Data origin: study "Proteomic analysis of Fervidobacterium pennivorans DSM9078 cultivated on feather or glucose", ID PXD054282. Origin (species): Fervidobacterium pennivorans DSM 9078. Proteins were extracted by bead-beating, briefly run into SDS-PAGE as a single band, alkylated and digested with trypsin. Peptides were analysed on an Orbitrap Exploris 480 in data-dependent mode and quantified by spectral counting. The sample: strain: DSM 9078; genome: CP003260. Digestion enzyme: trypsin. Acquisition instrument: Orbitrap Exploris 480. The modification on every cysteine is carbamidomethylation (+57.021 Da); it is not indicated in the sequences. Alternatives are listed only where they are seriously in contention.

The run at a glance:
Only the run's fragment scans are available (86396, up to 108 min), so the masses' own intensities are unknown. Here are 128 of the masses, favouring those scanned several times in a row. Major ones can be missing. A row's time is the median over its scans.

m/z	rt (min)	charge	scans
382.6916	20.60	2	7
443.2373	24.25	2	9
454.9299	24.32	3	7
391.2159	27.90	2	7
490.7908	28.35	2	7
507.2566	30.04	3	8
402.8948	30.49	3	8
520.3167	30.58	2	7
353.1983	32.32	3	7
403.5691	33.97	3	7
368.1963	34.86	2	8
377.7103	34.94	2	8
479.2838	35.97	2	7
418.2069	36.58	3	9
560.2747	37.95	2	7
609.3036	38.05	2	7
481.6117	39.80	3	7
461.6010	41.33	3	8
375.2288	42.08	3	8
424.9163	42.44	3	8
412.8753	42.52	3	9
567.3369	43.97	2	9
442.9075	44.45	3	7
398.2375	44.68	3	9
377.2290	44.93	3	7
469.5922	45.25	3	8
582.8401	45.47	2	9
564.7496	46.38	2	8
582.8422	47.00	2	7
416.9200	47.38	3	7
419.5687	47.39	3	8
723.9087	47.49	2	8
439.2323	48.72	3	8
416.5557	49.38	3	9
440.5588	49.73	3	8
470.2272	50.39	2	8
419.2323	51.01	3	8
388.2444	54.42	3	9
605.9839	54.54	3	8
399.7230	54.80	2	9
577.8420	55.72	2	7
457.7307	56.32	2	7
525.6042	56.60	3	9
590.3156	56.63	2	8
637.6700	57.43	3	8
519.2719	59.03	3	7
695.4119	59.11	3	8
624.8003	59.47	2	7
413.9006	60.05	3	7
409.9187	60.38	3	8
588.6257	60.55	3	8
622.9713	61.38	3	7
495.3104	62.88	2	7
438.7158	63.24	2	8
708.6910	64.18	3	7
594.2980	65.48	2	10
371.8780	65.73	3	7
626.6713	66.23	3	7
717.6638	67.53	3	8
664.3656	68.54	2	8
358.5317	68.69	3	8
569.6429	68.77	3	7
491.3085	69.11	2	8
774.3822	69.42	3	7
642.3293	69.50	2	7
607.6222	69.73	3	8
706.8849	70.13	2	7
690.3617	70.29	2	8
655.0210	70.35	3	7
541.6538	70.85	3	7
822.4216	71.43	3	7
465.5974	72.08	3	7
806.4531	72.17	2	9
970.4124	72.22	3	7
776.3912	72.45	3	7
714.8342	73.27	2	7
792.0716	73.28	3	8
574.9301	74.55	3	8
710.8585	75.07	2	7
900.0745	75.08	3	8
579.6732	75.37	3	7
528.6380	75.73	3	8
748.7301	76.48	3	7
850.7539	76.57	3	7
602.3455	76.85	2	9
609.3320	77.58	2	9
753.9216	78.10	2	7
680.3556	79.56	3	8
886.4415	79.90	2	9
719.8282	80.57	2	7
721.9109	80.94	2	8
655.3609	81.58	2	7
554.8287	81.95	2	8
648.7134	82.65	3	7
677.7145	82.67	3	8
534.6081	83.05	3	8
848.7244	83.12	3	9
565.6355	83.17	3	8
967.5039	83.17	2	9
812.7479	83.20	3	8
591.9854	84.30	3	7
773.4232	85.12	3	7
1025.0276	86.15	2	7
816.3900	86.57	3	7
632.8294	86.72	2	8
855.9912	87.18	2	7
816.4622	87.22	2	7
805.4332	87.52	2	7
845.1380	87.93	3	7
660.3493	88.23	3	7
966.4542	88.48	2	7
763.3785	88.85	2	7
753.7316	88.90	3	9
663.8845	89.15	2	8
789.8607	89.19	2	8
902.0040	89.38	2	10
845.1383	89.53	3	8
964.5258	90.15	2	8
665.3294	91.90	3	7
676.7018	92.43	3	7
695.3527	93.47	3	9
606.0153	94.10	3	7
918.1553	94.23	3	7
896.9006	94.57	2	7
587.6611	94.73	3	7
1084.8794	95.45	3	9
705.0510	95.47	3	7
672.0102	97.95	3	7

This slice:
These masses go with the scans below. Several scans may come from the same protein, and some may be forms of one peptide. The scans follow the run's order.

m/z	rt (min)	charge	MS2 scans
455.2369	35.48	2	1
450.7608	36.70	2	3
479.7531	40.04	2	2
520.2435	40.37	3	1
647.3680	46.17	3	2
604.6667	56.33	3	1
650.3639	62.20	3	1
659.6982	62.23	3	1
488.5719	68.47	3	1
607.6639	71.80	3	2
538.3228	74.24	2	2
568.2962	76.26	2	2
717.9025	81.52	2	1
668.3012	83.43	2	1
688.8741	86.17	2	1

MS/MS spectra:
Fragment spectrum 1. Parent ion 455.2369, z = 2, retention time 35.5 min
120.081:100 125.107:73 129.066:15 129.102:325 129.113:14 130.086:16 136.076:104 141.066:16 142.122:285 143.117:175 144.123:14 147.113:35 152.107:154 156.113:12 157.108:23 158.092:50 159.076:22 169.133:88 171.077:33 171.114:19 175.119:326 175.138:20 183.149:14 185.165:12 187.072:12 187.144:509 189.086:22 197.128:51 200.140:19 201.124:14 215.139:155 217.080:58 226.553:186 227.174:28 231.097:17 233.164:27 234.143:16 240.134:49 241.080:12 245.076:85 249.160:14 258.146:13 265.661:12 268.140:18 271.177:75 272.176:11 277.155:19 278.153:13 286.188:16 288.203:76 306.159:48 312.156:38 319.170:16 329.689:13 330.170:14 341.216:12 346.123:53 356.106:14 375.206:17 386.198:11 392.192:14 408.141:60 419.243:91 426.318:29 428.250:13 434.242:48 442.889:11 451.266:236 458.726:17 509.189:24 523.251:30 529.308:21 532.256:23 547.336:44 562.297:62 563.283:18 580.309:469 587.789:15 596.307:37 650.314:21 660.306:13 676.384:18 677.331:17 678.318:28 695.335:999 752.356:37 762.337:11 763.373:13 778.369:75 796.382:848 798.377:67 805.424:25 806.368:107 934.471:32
Assignment: LTDEYLR
Posterior probability: 98%
Source protein: Periplasmic component of amino acid ABC-type transporter/signal transduction system (Ferpe_1931, H9UEN7)
Interpreted peaks: y1 (175.119); y2 (288.203); y3 (451.266); y4 (580.309); y5 (695.335); y6 (796.382); b2 (215.139); y1-H2O (157.108); y1-NH3 (158.092); y2-NH3 (271.177); y3-NH3 (434.242); y4-H2O (562.297); y4-NH3 (563.283); y5-H2O (677.331); y6-H2O (778.369); b2-H2O (197.128); b3-H2O (312.156); a2 (187.144); internal-TD-CO (189.086); internal-TD (217.080); internal-DE (245.076); internal-YL-CO (249.160); internal-YL (277.155); internal-TDE (346.123); internal-DEY (408.141); internal-TDEY (509.189); imm(R) (129.113); imm(Y) (136.076)
Probable co-eluting peptide: GLKEEEEKLMR/3 at m/z 454.57, with b2 (171.114); y2 (306.159); y3 (419.243); b4 (428.250); y4 (547.336); y5 (676.384); y6 (805.424); y7 (934.471)

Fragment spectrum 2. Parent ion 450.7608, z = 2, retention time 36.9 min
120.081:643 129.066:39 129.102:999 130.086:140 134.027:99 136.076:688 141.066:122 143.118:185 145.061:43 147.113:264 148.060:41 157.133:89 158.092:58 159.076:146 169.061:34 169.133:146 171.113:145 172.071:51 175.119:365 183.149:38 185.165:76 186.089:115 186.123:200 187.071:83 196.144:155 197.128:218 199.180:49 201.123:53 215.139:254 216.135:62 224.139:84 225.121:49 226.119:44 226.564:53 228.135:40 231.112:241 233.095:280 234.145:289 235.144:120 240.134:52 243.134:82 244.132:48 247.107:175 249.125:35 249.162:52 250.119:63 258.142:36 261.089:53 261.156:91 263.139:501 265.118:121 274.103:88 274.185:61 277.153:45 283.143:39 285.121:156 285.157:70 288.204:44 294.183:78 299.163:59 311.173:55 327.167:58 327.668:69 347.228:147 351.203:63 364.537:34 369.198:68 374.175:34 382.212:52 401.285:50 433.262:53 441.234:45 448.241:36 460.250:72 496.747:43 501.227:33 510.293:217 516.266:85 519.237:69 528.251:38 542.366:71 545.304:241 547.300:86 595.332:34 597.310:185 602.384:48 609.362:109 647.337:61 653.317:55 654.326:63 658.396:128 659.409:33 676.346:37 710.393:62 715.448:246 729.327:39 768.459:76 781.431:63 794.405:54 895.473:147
Assignment: ELIGNLNK
Posterior probability: 90%
Source protein: Response regulator containing a CheY-like receiver domain and an HD-GYP domain (Ferpe_1882, H9UEI8)
Interpreted peaks: y1 (147.113); y2 (261.156); y5 (545.304); b2 (243.134); y1-H2O (129.102); y1-NH3 (130.086); y2-NH3 (244.132); b2-H2O (225.121); a2 (215.139)

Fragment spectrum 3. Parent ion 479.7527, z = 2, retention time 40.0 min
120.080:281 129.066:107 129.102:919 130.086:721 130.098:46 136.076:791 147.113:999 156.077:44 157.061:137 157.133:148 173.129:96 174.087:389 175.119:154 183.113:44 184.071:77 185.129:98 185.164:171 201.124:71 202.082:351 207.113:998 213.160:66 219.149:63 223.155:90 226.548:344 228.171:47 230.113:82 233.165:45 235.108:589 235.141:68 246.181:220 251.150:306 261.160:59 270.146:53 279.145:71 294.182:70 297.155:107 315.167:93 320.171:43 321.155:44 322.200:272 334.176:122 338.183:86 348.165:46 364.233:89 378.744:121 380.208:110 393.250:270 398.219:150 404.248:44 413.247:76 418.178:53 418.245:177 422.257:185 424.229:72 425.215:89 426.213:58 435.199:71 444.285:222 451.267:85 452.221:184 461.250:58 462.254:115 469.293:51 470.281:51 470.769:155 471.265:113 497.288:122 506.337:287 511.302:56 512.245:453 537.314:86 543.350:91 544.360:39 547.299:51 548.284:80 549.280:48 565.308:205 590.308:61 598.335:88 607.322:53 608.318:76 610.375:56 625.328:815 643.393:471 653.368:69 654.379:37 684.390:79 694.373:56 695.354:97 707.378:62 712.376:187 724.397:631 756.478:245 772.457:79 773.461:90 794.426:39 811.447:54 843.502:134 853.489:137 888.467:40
Assignment: AYVLSSYR
Posterior probability: 99%
Source protein: Response regulator containing a CheY-like receiver domain and an HD-GYP domain (Ferpe_1882, H9UEI8)
Interpreted peaks: y1 (175.119); y2 (338.183); y3 (425.215); y4 (512.245); y5 (625.328); y6 (724.397); b2 (235.108); b3 (334.176); y2-H2O (320.171); y2-NH3 (321.155); y5-H2O (607.322); y6-NH3 (707.378); a2 (207.113); imm(Y) (136.076)
Probable co-eluting peptide: NSLHLFVK/2 at m/z 479.28, with y1 (147.113); b2 (202.082); y2 (246.181); b3 (315.167); y3 (393.250); y4 (506.337); b5 (565.308); y5 (643.393); b6 (712.376); y6 (756.478); b7 (811.447)

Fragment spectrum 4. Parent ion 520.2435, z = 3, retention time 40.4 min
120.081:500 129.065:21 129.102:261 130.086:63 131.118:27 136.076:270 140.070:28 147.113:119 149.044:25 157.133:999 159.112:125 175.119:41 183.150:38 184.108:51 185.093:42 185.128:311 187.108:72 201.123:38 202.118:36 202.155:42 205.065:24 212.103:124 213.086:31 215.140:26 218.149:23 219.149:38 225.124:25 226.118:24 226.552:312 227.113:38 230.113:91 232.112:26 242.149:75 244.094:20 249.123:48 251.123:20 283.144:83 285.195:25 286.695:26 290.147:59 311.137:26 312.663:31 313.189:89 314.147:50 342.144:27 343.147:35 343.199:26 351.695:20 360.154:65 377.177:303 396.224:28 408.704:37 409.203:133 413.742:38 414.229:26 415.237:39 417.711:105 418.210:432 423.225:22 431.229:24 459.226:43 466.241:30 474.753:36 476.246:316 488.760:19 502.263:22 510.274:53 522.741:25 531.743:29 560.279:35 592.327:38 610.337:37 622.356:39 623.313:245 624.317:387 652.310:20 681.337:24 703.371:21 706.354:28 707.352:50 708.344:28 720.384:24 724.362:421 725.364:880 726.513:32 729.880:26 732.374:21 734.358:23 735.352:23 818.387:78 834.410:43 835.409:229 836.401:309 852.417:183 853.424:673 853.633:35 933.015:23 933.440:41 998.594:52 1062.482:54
Assignment: FYSVENSTAHFEK
Posterior probability: 90%
Source protein: Response regulator containing a CheY-like receiver domain and an HD-GYP domain (Ferpe_1882, H9UEI8)
Interpreted peaks: y1 (147.113); y3 (423.225); y4 (560.279); y6 (732.374); y8 (933.440); y9 (1062.482); y9++ (531.743); b2 (311.137); y1-H2O (129.102); y1-NH3 (130.086); y9-H2O++ (522.741); a2 (283.144); imm(F) (120.081); imm(Y) (136.076)

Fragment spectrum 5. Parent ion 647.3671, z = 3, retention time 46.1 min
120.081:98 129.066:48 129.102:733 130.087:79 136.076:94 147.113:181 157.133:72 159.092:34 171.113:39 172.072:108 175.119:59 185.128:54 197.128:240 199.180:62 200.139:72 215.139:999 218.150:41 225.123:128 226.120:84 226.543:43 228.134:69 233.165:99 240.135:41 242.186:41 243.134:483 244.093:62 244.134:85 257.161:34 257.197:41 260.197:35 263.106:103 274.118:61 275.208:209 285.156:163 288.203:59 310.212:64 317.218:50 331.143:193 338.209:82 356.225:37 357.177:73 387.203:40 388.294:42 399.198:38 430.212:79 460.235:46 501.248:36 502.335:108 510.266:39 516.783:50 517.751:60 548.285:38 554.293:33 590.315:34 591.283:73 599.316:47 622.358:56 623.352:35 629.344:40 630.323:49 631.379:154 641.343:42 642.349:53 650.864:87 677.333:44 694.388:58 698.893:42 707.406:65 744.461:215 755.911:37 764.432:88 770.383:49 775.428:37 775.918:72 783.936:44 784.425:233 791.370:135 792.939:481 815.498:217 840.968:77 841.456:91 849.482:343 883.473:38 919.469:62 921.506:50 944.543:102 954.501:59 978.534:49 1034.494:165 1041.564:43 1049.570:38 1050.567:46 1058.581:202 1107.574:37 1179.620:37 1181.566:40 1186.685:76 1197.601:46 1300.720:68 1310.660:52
Relative to scan 2, this peptide measures about 1039.57 Da heavier. Shared peaks include that scan's b2 and y1. Moved by the same mass: scan 2's y2 to 1300.720 (y11 here).
Assignment: ELIGNLNKNEALENIKK
Posterior probability: 99%
Source protein: Response regulator containing a CheY-like receiver domain and an HD-GYP domain (Ferpe_1882, H9UEI8)
Interpreted peaks: y1 (147.113); y2 (275.208); y3 (388.294); y4 (502.335); y5 (631.379); y6 (744.461); y7 (815.498); y8 (944.543); y9 (1058.581); y10 (1186.685); y11 (1300.720); y11++ (650.864); y12++ (707.406); y13++ (764.432); y14++ (792.939); y15++ (849.482); b2 (243.134); y1-H2O (129.102); y1-NH3 (130.087); y2-H2O (257.197); y9-NH3 (1041.564); y11-NH3++ (642.349); y12-NH3++ (698.893); y13-NH3++ (755.911); y14-H2O++ (783.936); y14-NH3++ (784.425); y15-NH3++ (840.968); b2-H2O (225.123); b3-H2O (338.209); b6-H2O (622.358); b9-H2O (978.534); b10-H2O (1107.574); b10-H2O++ (554.293); a2 (215.139); internal-AL-CO (157.133); internal-IG (171.113); internal-GN (172.072); internal-AL (185.128); internal-NL-CO (200.139); internal-NL (228.134); internal-IK (242.186); internal-NE (244.093); internal-IGN (285.156); internal-LEN (357.177); internal-GNLN (399.198)

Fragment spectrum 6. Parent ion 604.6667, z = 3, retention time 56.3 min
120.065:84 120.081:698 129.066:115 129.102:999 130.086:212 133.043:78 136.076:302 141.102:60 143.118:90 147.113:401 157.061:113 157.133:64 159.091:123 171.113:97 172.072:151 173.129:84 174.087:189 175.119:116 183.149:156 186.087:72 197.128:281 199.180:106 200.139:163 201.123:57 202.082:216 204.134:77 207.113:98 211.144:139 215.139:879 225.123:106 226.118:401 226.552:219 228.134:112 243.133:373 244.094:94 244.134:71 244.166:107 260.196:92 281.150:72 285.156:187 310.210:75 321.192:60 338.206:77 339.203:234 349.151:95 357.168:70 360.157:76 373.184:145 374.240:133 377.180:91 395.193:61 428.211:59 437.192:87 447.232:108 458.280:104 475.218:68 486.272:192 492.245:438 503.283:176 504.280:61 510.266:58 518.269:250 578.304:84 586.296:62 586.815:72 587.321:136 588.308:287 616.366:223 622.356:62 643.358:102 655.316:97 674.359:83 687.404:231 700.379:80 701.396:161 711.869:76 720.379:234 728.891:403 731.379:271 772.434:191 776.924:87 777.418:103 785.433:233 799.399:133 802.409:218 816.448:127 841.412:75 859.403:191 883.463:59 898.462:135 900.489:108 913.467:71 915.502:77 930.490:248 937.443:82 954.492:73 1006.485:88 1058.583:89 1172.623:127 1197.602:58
Compared with scan 5, this peptide measures about 128.10 Da lighter. The peaks in common include scan 5's b2 and y1. Moved by the same mass: that scan's y3 to 260.196 (y2 here), y4 to 374.240 (y3 here), y5 to 503.283 (y4 here), y6 to 616.366 (y5 here), y7 to 687.404 (y6 here).
Assignment: ELIGNLNKNEALENIK
Posterior probability: 99%
Source protein: Response regulator containing a CheY-like receiver domain and an HD-GYP domain (Ferpe_1882, H9UEI8)
Interpreted peaks: y1 (147.113); y2 (260.196); y3 (374.240); y4 (503.283); y5 (616.366); y6 (687.404); y7 (816.448); y8 (930.490); y9 (1058.583); y10 (1172.623); y10++ (586.815); y11++ (643.358); y12++ (700.379); y13++ (728.891); y14++ (785.433); b2 (243.133); y1-H2O (129.102); y1-NH3 (130.086); y8-NH3 (913.467); y10-NH3++ (578.304); y13-NH3++ (720.379); y14-NH3++ (776.924); b2-H2O (225.123); b3-H2O (338.206); b6-H2O (622.356); a2 (215.139); internal-IGN (285.156); internal-NEAL (428.211); b2 isotope (244.134)

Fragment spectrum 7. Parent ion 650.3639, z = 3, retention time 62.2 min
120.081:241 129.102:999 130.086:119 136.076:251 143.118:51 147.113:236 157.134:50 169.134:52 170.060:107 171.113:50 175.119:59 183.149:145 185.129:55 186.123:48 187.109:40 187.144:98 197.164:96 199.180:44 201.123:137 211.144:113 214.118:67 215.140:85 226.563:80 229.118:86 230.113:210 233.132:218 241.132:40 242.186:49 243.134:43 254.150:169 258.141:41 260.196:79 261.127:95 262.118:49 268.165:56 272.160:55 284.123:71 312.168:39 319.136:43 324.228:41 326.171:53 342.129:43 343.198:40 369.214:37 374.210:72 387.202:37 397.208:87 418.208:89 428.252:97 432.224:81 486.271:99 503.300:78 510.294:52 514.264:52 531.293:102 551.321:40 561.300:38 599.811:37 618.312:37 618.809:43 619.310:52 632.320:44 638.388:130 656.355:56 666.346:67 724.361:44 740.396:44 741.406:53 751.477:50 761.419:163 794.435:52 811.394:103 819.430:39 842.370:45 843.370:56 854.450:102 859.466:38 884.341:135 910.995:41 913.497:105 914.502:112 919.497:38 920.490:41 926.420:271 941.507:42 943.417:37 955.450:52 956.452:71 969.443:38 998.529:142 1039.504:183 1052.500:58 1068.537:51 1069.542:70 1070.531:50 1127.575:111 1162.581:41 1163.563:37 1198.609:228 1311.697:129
Assignment: KIADPIIAEGFKDQYLK
Posterior probability: 99%
Source protein: Response regulator containing a CheY-like receiver domain and an HD-GYP domain (Ferpe_1882, H9UEI8)
Interpreted peaks: y1 (147.113); y2 (260.196); y4 (551.321); y5 (666.346); y6 (794.435); y7 (941.507); y8 (998.529); y9 (1127.575); y10 (1198.609); y10++ (599.811); y11 (1311.697); y11++ (656.355); y13++ (761.419); y15++ (854.450); y16++ (910.995); b2 (242.186); b4 (428.252); b6 (638.388); b7 (751.477); y1-H2O (129.102); y1-NH3 (130.086); b5-H2O++ (254.150); internal-ADP (284.123); internal-PII (324.228); internal-DPI (326.171); internal-IADP (397.208); imm(F) (120.081); imm(Y) (136.076)
Probable co-eluting peptide: M[+15.9949]LIDSYLESGR/2 at m/z 650.32, with y1 (175.119); b2 (261.127); b3 (374.210); y5 (561.300); y6 (724.361); y7 (811.394); y8 (926.420); y9 (1039.504)

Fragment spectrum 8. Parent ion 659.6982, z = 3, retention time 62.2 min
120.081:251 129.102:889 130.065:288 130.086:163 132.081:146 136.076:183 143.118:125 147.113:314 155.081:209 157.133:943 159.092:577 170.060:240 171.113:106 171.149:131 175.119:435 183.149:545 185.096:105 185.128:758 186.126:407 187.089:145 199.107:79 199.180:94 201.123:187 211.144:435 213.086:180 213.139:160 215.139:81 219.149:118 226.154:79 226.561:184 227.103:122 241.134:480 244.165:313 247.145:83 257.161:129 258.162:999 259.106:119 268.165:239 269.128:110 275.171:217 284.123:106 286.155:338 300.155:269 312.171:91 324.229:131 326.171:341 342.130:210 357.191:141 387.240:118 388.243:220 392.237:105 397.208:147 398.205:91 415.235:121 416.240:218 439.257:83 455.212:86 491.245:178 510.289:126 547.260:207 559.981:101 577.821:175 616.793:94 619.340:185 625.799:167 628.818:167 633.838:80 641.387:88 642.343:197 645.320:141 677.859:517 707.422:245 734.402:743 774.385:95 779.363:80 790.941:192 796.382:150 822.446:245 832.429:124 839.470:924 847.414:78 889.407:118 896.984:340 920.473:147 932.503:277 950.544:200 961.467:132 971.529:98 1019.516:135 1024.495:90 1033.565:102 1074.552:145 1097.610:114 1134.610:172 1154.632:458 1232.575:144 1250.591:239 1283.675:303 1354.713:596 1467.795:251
Assignment: IADPIIAEGFKDQYLKR
Posterior probability: 99%
Source protein: Response regulator containing a CheY-like receiver domain and an HD-GYP domain (Ferpe_1882, H9UEI8)
Interpreted peaks: y1 (175.119); y5 (707.422); y6 (822.446); y7 (950.544); y8 (1097.610); y9 (1154.632); y9++ (577.821); y10 (1283.675); y10++ (642.343); y11 (1354.713); y11++ (677.859); y12 (1467.795); y12++ (734.402); y13++ (790.941); y14++ (839.470); y14+++ (559.981); y15++ (896.984); y16++ (932.503); b2 (185.128); b3 (300.155); b4 (397.208); b5 (510.289); a2 (157.133); internal-ADP (284.123); internal-PII (324.229); internal-DPI (326.171); internal-DPII (439.257); imm(F) (120.081); imm(Y) (136.076)

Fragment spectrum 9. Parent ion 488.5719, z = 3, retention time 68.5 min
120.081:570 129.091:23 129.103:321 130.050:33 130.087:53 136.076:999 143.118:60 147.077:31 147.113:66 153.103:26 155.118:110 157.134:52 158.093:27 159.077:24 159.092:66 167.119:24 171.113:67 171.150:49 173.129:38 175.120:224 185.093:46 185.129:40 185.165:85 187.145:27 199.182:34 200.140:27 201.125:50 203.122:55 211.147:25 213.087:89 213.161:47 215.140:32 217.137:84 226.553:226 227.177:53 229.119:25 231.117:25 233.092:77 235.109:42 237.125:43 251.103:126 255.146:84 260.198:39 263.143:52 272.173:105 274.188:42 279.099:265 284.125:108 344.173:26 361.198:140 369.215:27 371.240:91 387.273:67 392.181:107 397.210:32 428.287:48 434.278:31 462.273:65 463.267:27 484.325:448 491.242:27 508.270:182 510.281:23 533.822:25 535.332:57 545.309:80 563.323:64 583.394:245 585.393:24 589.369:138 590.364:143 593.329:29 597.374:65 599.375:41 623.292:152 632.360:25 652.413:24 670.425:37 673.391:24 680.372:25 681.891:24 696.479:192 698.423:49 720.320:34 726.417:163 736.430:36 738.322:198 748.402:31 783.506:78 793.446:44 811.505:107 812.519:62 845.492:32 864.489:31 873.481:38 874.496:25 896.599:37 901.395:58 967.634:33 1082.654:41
Assignment: KYGITYDDFWR
Posterior probability: 99%
Source protein: Periplasmic component of amino acid ABC-type transporter/signal transduction system (Ferpe_1931, H9UEN7)
Interpreted peaks: y1 (175.120); y2 (361.198); y3 (508.270); y4 (623.292); y5 (738.322); y6 (901.395); b4 (462.273); b5 (563.323); y1-NH3 (158.093); y2-NH3 (344.173); y3-NH3 (491.242); y5-H2O (720.320); b5-H2O (545.309); a4 (434.278); imm(F) (120.081); imm(Y) (136.076); imm(W) (159.092)
Probable co-eluting peptide: YDLVLVPR/2 at m/z 487.79, with y2 (272.173); b2 (279.099); y3 (371.240); b3 (392.181); y4 (484.325); y5 (583.394); y6 (696.479); y7 (811.505)

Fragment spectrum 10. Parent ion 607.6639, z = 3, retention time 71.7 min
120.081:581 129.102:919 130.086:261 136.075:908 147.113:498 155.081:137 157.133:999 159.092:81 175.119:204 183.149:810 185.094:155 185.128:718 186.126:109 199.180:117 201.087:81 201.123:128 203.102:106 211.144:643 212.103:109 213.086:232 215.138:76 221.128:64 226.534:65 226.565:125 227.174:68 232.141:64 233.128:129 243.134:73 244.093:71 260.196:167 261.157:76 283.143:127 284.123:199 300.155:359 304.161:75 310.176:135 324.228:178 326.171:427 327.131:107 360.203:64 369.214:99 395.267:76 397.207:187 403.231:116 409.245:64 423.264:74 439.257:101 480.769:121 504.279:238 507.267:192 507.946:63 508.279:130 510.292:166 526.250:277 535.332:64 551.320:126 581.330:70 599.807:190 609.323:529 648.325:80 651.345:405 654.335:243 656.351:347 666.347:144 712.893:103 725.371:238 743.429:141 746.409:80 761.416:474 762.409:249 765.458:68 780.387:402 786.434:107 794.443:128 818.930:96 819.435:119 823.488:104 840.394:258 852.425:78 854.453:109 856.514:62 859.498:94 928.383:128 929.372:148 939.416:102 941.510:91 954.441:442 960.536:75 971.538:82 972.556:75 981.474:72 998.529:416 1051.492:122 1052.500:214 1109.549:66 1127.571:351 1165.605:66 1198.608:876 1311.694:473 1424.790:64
Against scan 7, the neutral mass is about 128.10 Da lighter. Shared peaks include that scan's y8, y9, y10, y10++, y11, y11++, y13++ and y15++. Shifted by that mass: scan 7's b4 to 300.155 (b3 here), b6 to 510.292 (b5 here).
Assignment: IADPIIAEGFKDQYLK
Posterior probability: 99%
Source protein: Response regulator containing a CheY-like receiver domain and an HD-GYP domain (Ferpe_1882, H9UEI8)
Interpreted peaks: y1 (147.113); y2 (260.196); y3 (423.264); y4 (551.320); y5 (666.347); y6 (794.443); y7 (941.510); y8 (998.529); y9 (1127.571); y10 (1198.608); y10++ (599.807); y11 (1311.694); y11++ (656.351); y12++ (712.893); y13++ (761.416); y13+++ (507.946); y14++ (818.930); y15++ (854.453); b2 (185.128); b3 (300.155); b4 (397.207); b5 (510.292); y1-H2O (129.102); y1-NH3 (130.086); a2 (157.133); a4 (369.214); internal-PI-CO (183.149); internal-II-CO (199.180); internal-AE (201.087); internal-PI (211.144); internal-DP (213.086); internal-II (227.174); internal-DQ (244.093); internal-ADP (284.123); internal-PII (324.228); internal-DPI (326.171); internal-PIIA (395.267); internal-DPII (439.257); internal-PIIAEG (581.330); imm(F) (120.081); imm(Y) (136.075); y14++ isotope (819.435)

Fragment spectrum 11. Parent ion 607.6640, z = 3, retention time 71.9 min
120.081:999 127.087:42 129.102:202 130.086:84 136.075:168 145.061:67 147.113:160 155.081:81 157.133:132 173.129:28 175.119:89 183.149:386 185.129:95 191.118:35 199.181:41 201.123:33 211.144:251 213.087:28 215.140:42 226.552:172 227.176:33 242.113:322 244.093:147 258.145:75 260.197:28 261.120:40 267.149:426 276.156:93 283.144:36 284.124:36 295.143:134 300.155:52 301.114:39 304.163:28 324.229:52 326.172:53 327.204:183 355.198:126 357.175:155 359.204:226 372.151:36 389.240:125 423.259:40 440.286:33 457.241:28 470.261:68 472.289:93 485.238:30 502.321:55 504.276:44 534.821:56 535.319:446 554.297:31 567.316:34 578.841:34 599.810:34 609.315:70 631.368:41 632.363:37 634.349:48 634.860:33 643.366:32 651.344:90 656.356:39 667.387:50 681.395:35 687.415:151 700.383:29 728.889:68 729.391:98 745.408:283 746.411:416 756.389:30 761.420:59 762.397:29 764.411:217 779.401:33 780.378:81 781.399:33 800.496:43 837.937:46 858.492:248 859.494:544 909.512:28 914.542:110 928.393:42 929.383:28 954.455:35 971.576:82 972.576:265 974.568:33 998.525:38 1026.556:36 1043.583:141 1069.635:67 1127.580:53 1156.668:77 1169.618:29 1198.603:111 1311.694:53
Same precursor as scan 10 and at about the same time. The peaks in common include scan 10's y3, y8, y9, y10, y10++, y11, y11++ and y13++.
Assignment: IADPIIAEGFKDQYLK
Posterior probability: 99%
Source protein: Response regulator containing a CheY-like receiver domain and an HD-GYP domain (Ferpe_1882, H9UEI8)
Interpreted peaks: y1 (147.113); y2 (260.197); y3 (423.259); y8 (998.525); y9 (1127.580); y10 (1198.603); y10++ (599.810); y11 (1311.694); y11++ (656.356); y13++ (761.420); b2 (185.129); b3 (300.155); b14++ (781.399); b15++ (837.937); y1-H2O (129.102); y1-NH3 (130.086); a2 (157.133); internal-ADP (284.124); internal-PII (324.229); internal-DPI (326.172); imm(F) (120.081); imm(Y) (136.075)
Probable co-eluting peptide: SGPLINEILEK/2 at m/z 606.84, with b2 (145.061); b3 (242.113); y2 (276.156); b4 (355.198); y3 (389.240); y4 (502.321); y5 (631.368); y6 (745.408); y7 (858.492); y8 (971.576)

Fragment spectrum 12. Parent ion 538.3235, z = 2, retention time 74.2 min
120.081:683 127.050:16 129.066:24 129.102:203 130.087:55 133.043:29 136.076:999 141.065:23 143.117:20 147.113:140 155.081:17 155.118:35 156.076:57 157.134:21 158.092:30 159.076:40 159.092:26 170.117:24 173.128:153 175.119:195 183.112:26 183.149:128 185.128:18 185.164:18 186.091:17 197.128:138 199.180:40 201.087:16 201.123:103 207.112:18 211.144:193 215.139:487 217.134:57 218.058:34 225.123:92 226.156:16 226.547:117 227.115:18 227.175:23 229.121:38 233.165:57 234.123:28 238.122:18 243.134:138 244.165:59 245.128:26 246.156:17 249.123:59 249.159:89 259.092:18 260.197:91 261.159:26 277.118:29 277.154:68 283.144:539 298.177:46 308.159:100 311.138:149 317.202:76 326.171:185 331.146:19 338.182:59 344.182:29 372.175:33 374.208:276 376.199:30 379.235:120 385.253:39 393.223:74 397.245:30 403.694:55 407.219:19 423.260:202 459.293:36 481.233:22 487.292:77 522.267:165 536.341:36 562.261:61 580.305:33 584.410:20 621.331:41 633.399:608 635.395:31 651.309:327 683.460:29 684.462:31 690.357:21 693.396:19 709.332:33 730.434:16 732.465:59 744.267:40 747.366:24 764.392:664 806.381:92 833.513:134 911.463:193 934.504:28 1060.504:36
Assignment: ELTVPIYLK
Posterior probability: 99%
Source protein: Response regulator containing a CheY-like receiver domain and an HD-GYP domain (Ferpe_1882, H9UEI8)
Interpreted peaks: y1 (147.113); y2 (260.197); y3 (423.260); y4 (536.341); y5 (633.399); y5++ (317.202); y6 (732.465); y7 (833.513); b2 (243.134); b3 (344.182); y1-H2O (129.102); y1-NH3 (130.087); b2-H2O (225.123); b3-H2O (326.171); a2 (215.139); internal-TVP (298.177); internal-PIY (374.208); internal-PIYL (487.292); imm(Y) (136.076)
Probable co-eluting peptide: YFLEEFAR/2 at m/z 537.77, with y1 (175.119); y2 (246.156); b2 (311.138); y3 (393.223); y4 (522.267); y5 (651.309); y6 (764.392); y7 (911.463)

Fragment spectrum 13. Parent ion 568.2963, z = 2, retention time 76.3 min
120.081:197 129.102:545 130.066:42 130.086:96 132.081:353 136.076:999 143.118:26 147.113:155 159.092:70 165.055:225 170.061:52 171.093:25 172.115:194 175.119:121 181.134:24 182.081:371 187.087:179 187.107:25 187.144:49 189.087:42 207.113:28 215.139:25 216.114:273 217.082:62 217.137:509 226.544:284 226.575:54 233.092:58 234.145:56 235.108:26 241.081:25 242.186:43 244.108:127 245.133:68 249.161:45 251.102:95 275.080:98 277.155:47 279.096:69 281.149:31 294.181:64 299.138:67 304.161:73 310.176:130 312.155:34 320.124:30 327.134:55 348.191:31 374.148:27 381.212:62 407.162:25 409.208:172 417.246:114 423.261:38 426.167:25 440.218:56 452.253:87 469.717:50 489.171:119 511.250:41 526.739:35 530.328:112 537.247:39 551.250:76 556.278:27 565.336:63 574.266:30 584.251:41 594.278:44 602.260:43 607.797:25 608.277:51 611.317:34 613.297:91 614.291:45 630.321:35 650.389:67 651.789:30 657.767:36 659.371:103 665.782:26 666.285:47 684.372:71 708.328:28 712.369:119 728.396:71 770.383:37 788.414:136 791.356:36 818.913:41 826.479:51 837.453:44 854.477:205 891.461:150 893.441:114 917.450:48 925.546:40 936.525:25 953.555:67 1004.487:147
Assignment: MIYYLAFSK
Posterior probability: 99%
Source protein: Periplasmic component of amino acid ABC-type transporter/signal transduction system (Ferpe_1931, H9UEN7)
Interpreted peaks: y1 (147.113); y2 (234.145); y3 (381.212); y4 (452.253); y5 (565.336); y6 (728.396); y7 (891.461); b2 (245.133); y1-H2O (129.102); y1-NH3 (130.086); a2 (217.137); internal-YLA (348.191); internal-IYY (440.218); imm(F) (120.081); imm(Y) (136.076)

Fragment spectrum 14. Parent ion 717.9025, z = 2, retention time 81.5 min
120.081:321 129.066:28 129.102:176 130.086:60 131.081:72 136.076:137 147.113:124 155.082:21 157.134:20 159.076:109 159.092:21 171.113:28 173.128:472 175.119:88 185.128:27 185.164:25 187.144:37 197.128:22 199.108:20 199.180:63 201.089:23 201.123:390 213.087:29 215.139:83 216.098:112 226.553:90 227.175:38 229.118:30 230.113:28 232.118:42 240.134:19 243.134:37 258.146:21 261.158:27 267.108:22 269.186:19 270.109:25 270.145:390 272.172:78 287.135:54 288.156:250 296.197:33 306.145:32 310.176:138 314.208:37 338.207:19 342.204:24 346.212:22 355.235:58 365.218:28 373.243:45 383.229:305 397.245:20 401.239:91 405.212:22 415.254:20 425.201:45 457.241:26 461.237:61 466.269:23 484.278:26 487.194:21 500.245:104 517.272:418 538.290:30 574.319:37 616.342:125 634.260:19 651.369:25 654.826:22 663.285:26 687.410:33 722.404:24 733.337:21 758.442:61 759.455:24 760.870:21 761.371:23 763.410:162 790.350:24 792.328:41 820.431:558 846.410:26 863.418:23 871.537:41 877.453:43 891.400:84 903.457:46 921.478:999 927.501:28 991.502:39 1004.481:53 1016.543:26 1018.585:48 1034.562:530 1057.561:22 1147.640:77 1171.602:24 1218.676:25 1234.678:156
Assignment: SISIITGFVPGTSR
Posterior probability: 99%
Source protein: Response regulator containing a CheY-like receiver domain and an HD-GYP domain (Ferpe_1882, H9UEI8)
Interpreted peaks: y1 (175.119); y5 (517.272); y6 (616.342); y7 (763.410); y8 (820.431); y9 (921.478); y10 (1034.562); y11 (1147.640); y12 (1234.678); b2 (201.123); b3 (288.156); b4 (401.239); y5-NH3 (500.245); y10-H2O (1016.543); b3-H2O (270.145); b4-H2O (383.229); a2 (173.128); a4 (373.243); internal-TG-CO (131.081); internal-PG (155.082); internal-TG (159.076); internal-IT-CO (187.144); internal-VP (197.128); internal-II-CO (199.180); internal-IT (215.139); internal-II (227.175); internal-ISI-H2O (296.197); internal-TGF (306.145); internal-ISI (314.208); internal-TGFV (405.212); internal-SIIT (415.254); imm(F) (120.081)

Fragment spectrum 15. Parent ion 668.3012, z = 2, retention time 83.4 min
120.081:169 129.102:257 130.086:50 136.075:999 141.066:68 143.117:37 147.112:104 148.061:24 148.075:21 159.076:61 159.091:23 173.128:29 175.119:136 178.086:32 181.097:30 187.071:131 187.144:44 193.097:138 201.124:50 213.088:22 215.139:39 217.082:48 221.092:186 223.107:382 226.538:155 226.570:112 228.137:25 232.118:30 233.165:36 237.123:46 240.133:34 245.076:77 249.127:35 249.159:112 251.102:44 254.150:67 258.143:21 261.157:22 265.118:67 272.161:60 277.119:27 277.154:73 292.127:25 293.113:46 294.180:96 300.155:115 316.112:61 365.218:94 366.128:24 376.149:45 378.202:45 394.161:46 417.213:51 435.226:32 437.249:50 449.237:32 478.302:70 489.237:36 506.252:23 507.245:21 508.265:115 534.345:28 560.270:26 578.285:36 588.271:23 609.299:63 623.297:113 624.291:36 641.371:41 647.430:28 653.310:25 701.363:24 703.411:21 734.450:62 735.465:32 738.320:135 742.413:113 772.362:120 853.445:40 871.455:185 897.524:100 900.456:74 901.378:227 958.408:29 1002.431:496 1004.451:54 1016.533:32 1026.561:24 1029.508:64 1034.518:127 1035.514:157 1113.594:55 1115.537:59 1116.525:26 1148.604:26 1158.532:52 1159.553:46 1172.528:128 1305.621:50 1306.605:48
Compared with scan 9, the neutral mass is about 128.11 Da lighter. Shared peaks include scan 9's y1, y3, y4, y5 and y6. Shifted by that mass: that scan's b5 to 435.226 (b4 here).
Assignment: YGITYDDFWR
Posterior probability: 99%
Source protein: Periplasmic component of amino acid ABC-type transporter/signal transduction system (Ferpe_1931, H9UEN7)
Interpreted peaks: y1 (175.119); y3 (508.265); y4 (623.297); y5 (738.320); y6 (901.378); y7 (1002.431); y8 (1115.537); y9 (1172.528); b2 (221.092); b4 (435.226); b4-H2O (417.213); a2 (193.097); internal-GIT-H2O (254.150); internal-GIT (272.161); internal-ITY (378.202); imm(F) (120.081); imm(Y) (136.075); imm(W) (159.091)
Probable co-eluting peptide: ADLYETYLAFK/2 at m/z 667.34, with y1 (147.112); b2 (187.071); y2 (294.180); b3 (300.155); y3 (365.218); y4 (478.302); y6 (742.413); y7 (871.455); y8 (1034.518)

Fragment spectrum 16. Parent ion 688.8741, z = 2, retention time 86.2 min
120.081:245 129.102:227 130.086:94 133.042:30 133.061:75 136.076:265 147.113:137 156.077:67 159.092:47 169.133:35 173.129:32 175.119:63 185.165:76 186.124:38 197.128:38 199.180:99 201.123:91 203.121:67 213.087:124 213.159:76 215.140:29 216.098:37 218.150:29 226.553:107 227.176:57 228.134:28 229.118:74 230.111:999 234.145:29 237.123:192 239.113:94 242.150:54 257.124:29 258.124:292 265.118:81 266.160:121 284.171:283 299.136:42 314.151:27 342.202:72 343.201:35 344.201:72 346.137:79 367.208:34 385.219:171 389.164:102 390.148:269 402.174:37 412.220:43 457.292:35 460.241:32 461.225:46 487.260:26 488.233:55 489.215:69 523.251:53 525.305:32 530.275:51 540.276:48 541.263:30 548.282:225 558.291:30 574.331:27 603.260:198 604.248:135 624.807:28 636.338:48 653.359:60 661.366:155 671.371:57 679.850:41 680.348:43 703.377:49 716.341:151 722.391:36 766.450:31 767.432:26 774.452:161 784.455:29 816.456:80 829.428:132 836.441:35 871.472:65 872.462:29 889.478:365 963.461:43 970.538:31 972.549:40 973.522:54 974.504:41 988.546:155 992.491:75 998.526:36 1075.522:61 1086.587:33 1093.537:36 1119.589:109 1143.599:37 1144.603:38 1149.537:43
Assignment: QLSQTILYSIPN
Posterior probability: 98%
Source protein: Response regulator containing a CheY-like receiver domain and an HD-GYP domain (Ferpe_1882, H9UEI8)
Interpreted peaks: y1 (133.061); y2 (230.111); y3 (343.201); b2 (242.150); b5 (558.291); b6 (671.371); b7 (784.455); y2-NH3 (213.087); y4-H2O (412.220); b5-H2O (540.276); b5-NH3 (541.263); b6-H2O (653.359); b7-H2O (766.450); b7-NH3 (767.432); imm(Y) (136.076)

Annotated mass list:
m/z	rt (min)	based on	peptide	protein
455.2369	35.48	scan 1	LTDEYLR	Periplasmic component of amino acid ABC-type transporter/signal transduction system (H9UEN7)
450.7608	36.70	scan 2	ELIGNLNK	Response regulator containing a CheY-like receiver domain and an HD-GYP domain (H9UEI8)
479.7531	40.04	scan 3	AYVLSSYR	Response regulator containing a CheY-like receiver domain and an HD-GYP domain (H9UEI8)
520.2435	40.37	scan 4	FYSVENSTAHFEK	Response regulator containing a CheY-like receiver domain and an HD-GYP domain (H9UEI8)
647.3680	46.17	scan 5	ELIGNLNKNEALENIKK	Response regulator containing a CheY-like receiver domain and an HD-GYP domain (H9UEI8)
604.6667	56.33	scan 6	ELIGNLNKNEALENIK	Response regulator containing a CheY-like receiver domain and an HD-GYP domain (H9UEI8)
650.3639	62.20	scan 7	KIADPIIAEGFKDQYLK	Response regulator containing a CheY-like receiver domain and an HD-GYP domain (H9UEI8)
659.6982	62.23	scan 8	IADPIIAEGFKDQYLKR	Response regulator containing a CheY-like receiver domain and an HD-GYP domain (H9UEI8)
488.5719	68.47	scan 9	KYGITYDDFWR	Periplasmic component of amino acid ABC-type transporter/signal transduction system (H9UEN7)
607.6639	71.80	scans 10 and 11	IADPIIAEGFKDQYLK	Response regulator containing a CheY-like receiver domain and an HD-GYP domain (H9UEI8)
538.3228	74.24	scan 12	ELTVPIYLK	Response regulator containing a CheY-like receiver domain and an HD-GYP domain (H9UEI8)
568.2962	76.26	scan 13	MIYYLAFSK	Periplasmic component of amino acid ABC-type transporter/signal transduction system (H9UEN7)
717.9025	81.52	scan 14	SISIITGFVPGTSR	Response regulator containing a CheY-like receiver domain and an HD-GYP domain (H9UEI8)
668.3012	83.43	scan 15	YGITYDDFWR	Periplasmic component of amino acid ABC-type transporter/signal transduction system (H9UEN7)
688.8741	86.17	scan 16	QLSQTILYSIPN	Response regulator containing a CheY-like receiver domain and an HD-GYP domain (H9UEI8)

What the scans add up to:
- Scans 1, 9, 13 and 15: 4 peptides of Periplasmic component of amino acid ABC-type transporter/signal transduction system (Ferpe_1931, H9UEN7). These scans cover residues 440-448, 468-474 and 478-488 of its 488 residues.
- Scans 2, 3, 4, 5, 6, 7, 8, 10, 11, 12, 14 and 16: 11 peptides of Response regulator containing a CheY-like receiver domain and an HD-GYP domain (Ferpe_1882, H9UEI8). These scans cover residues 36-48, 84-112, 152-165, 224-241 and 251-267 of its 588 residues.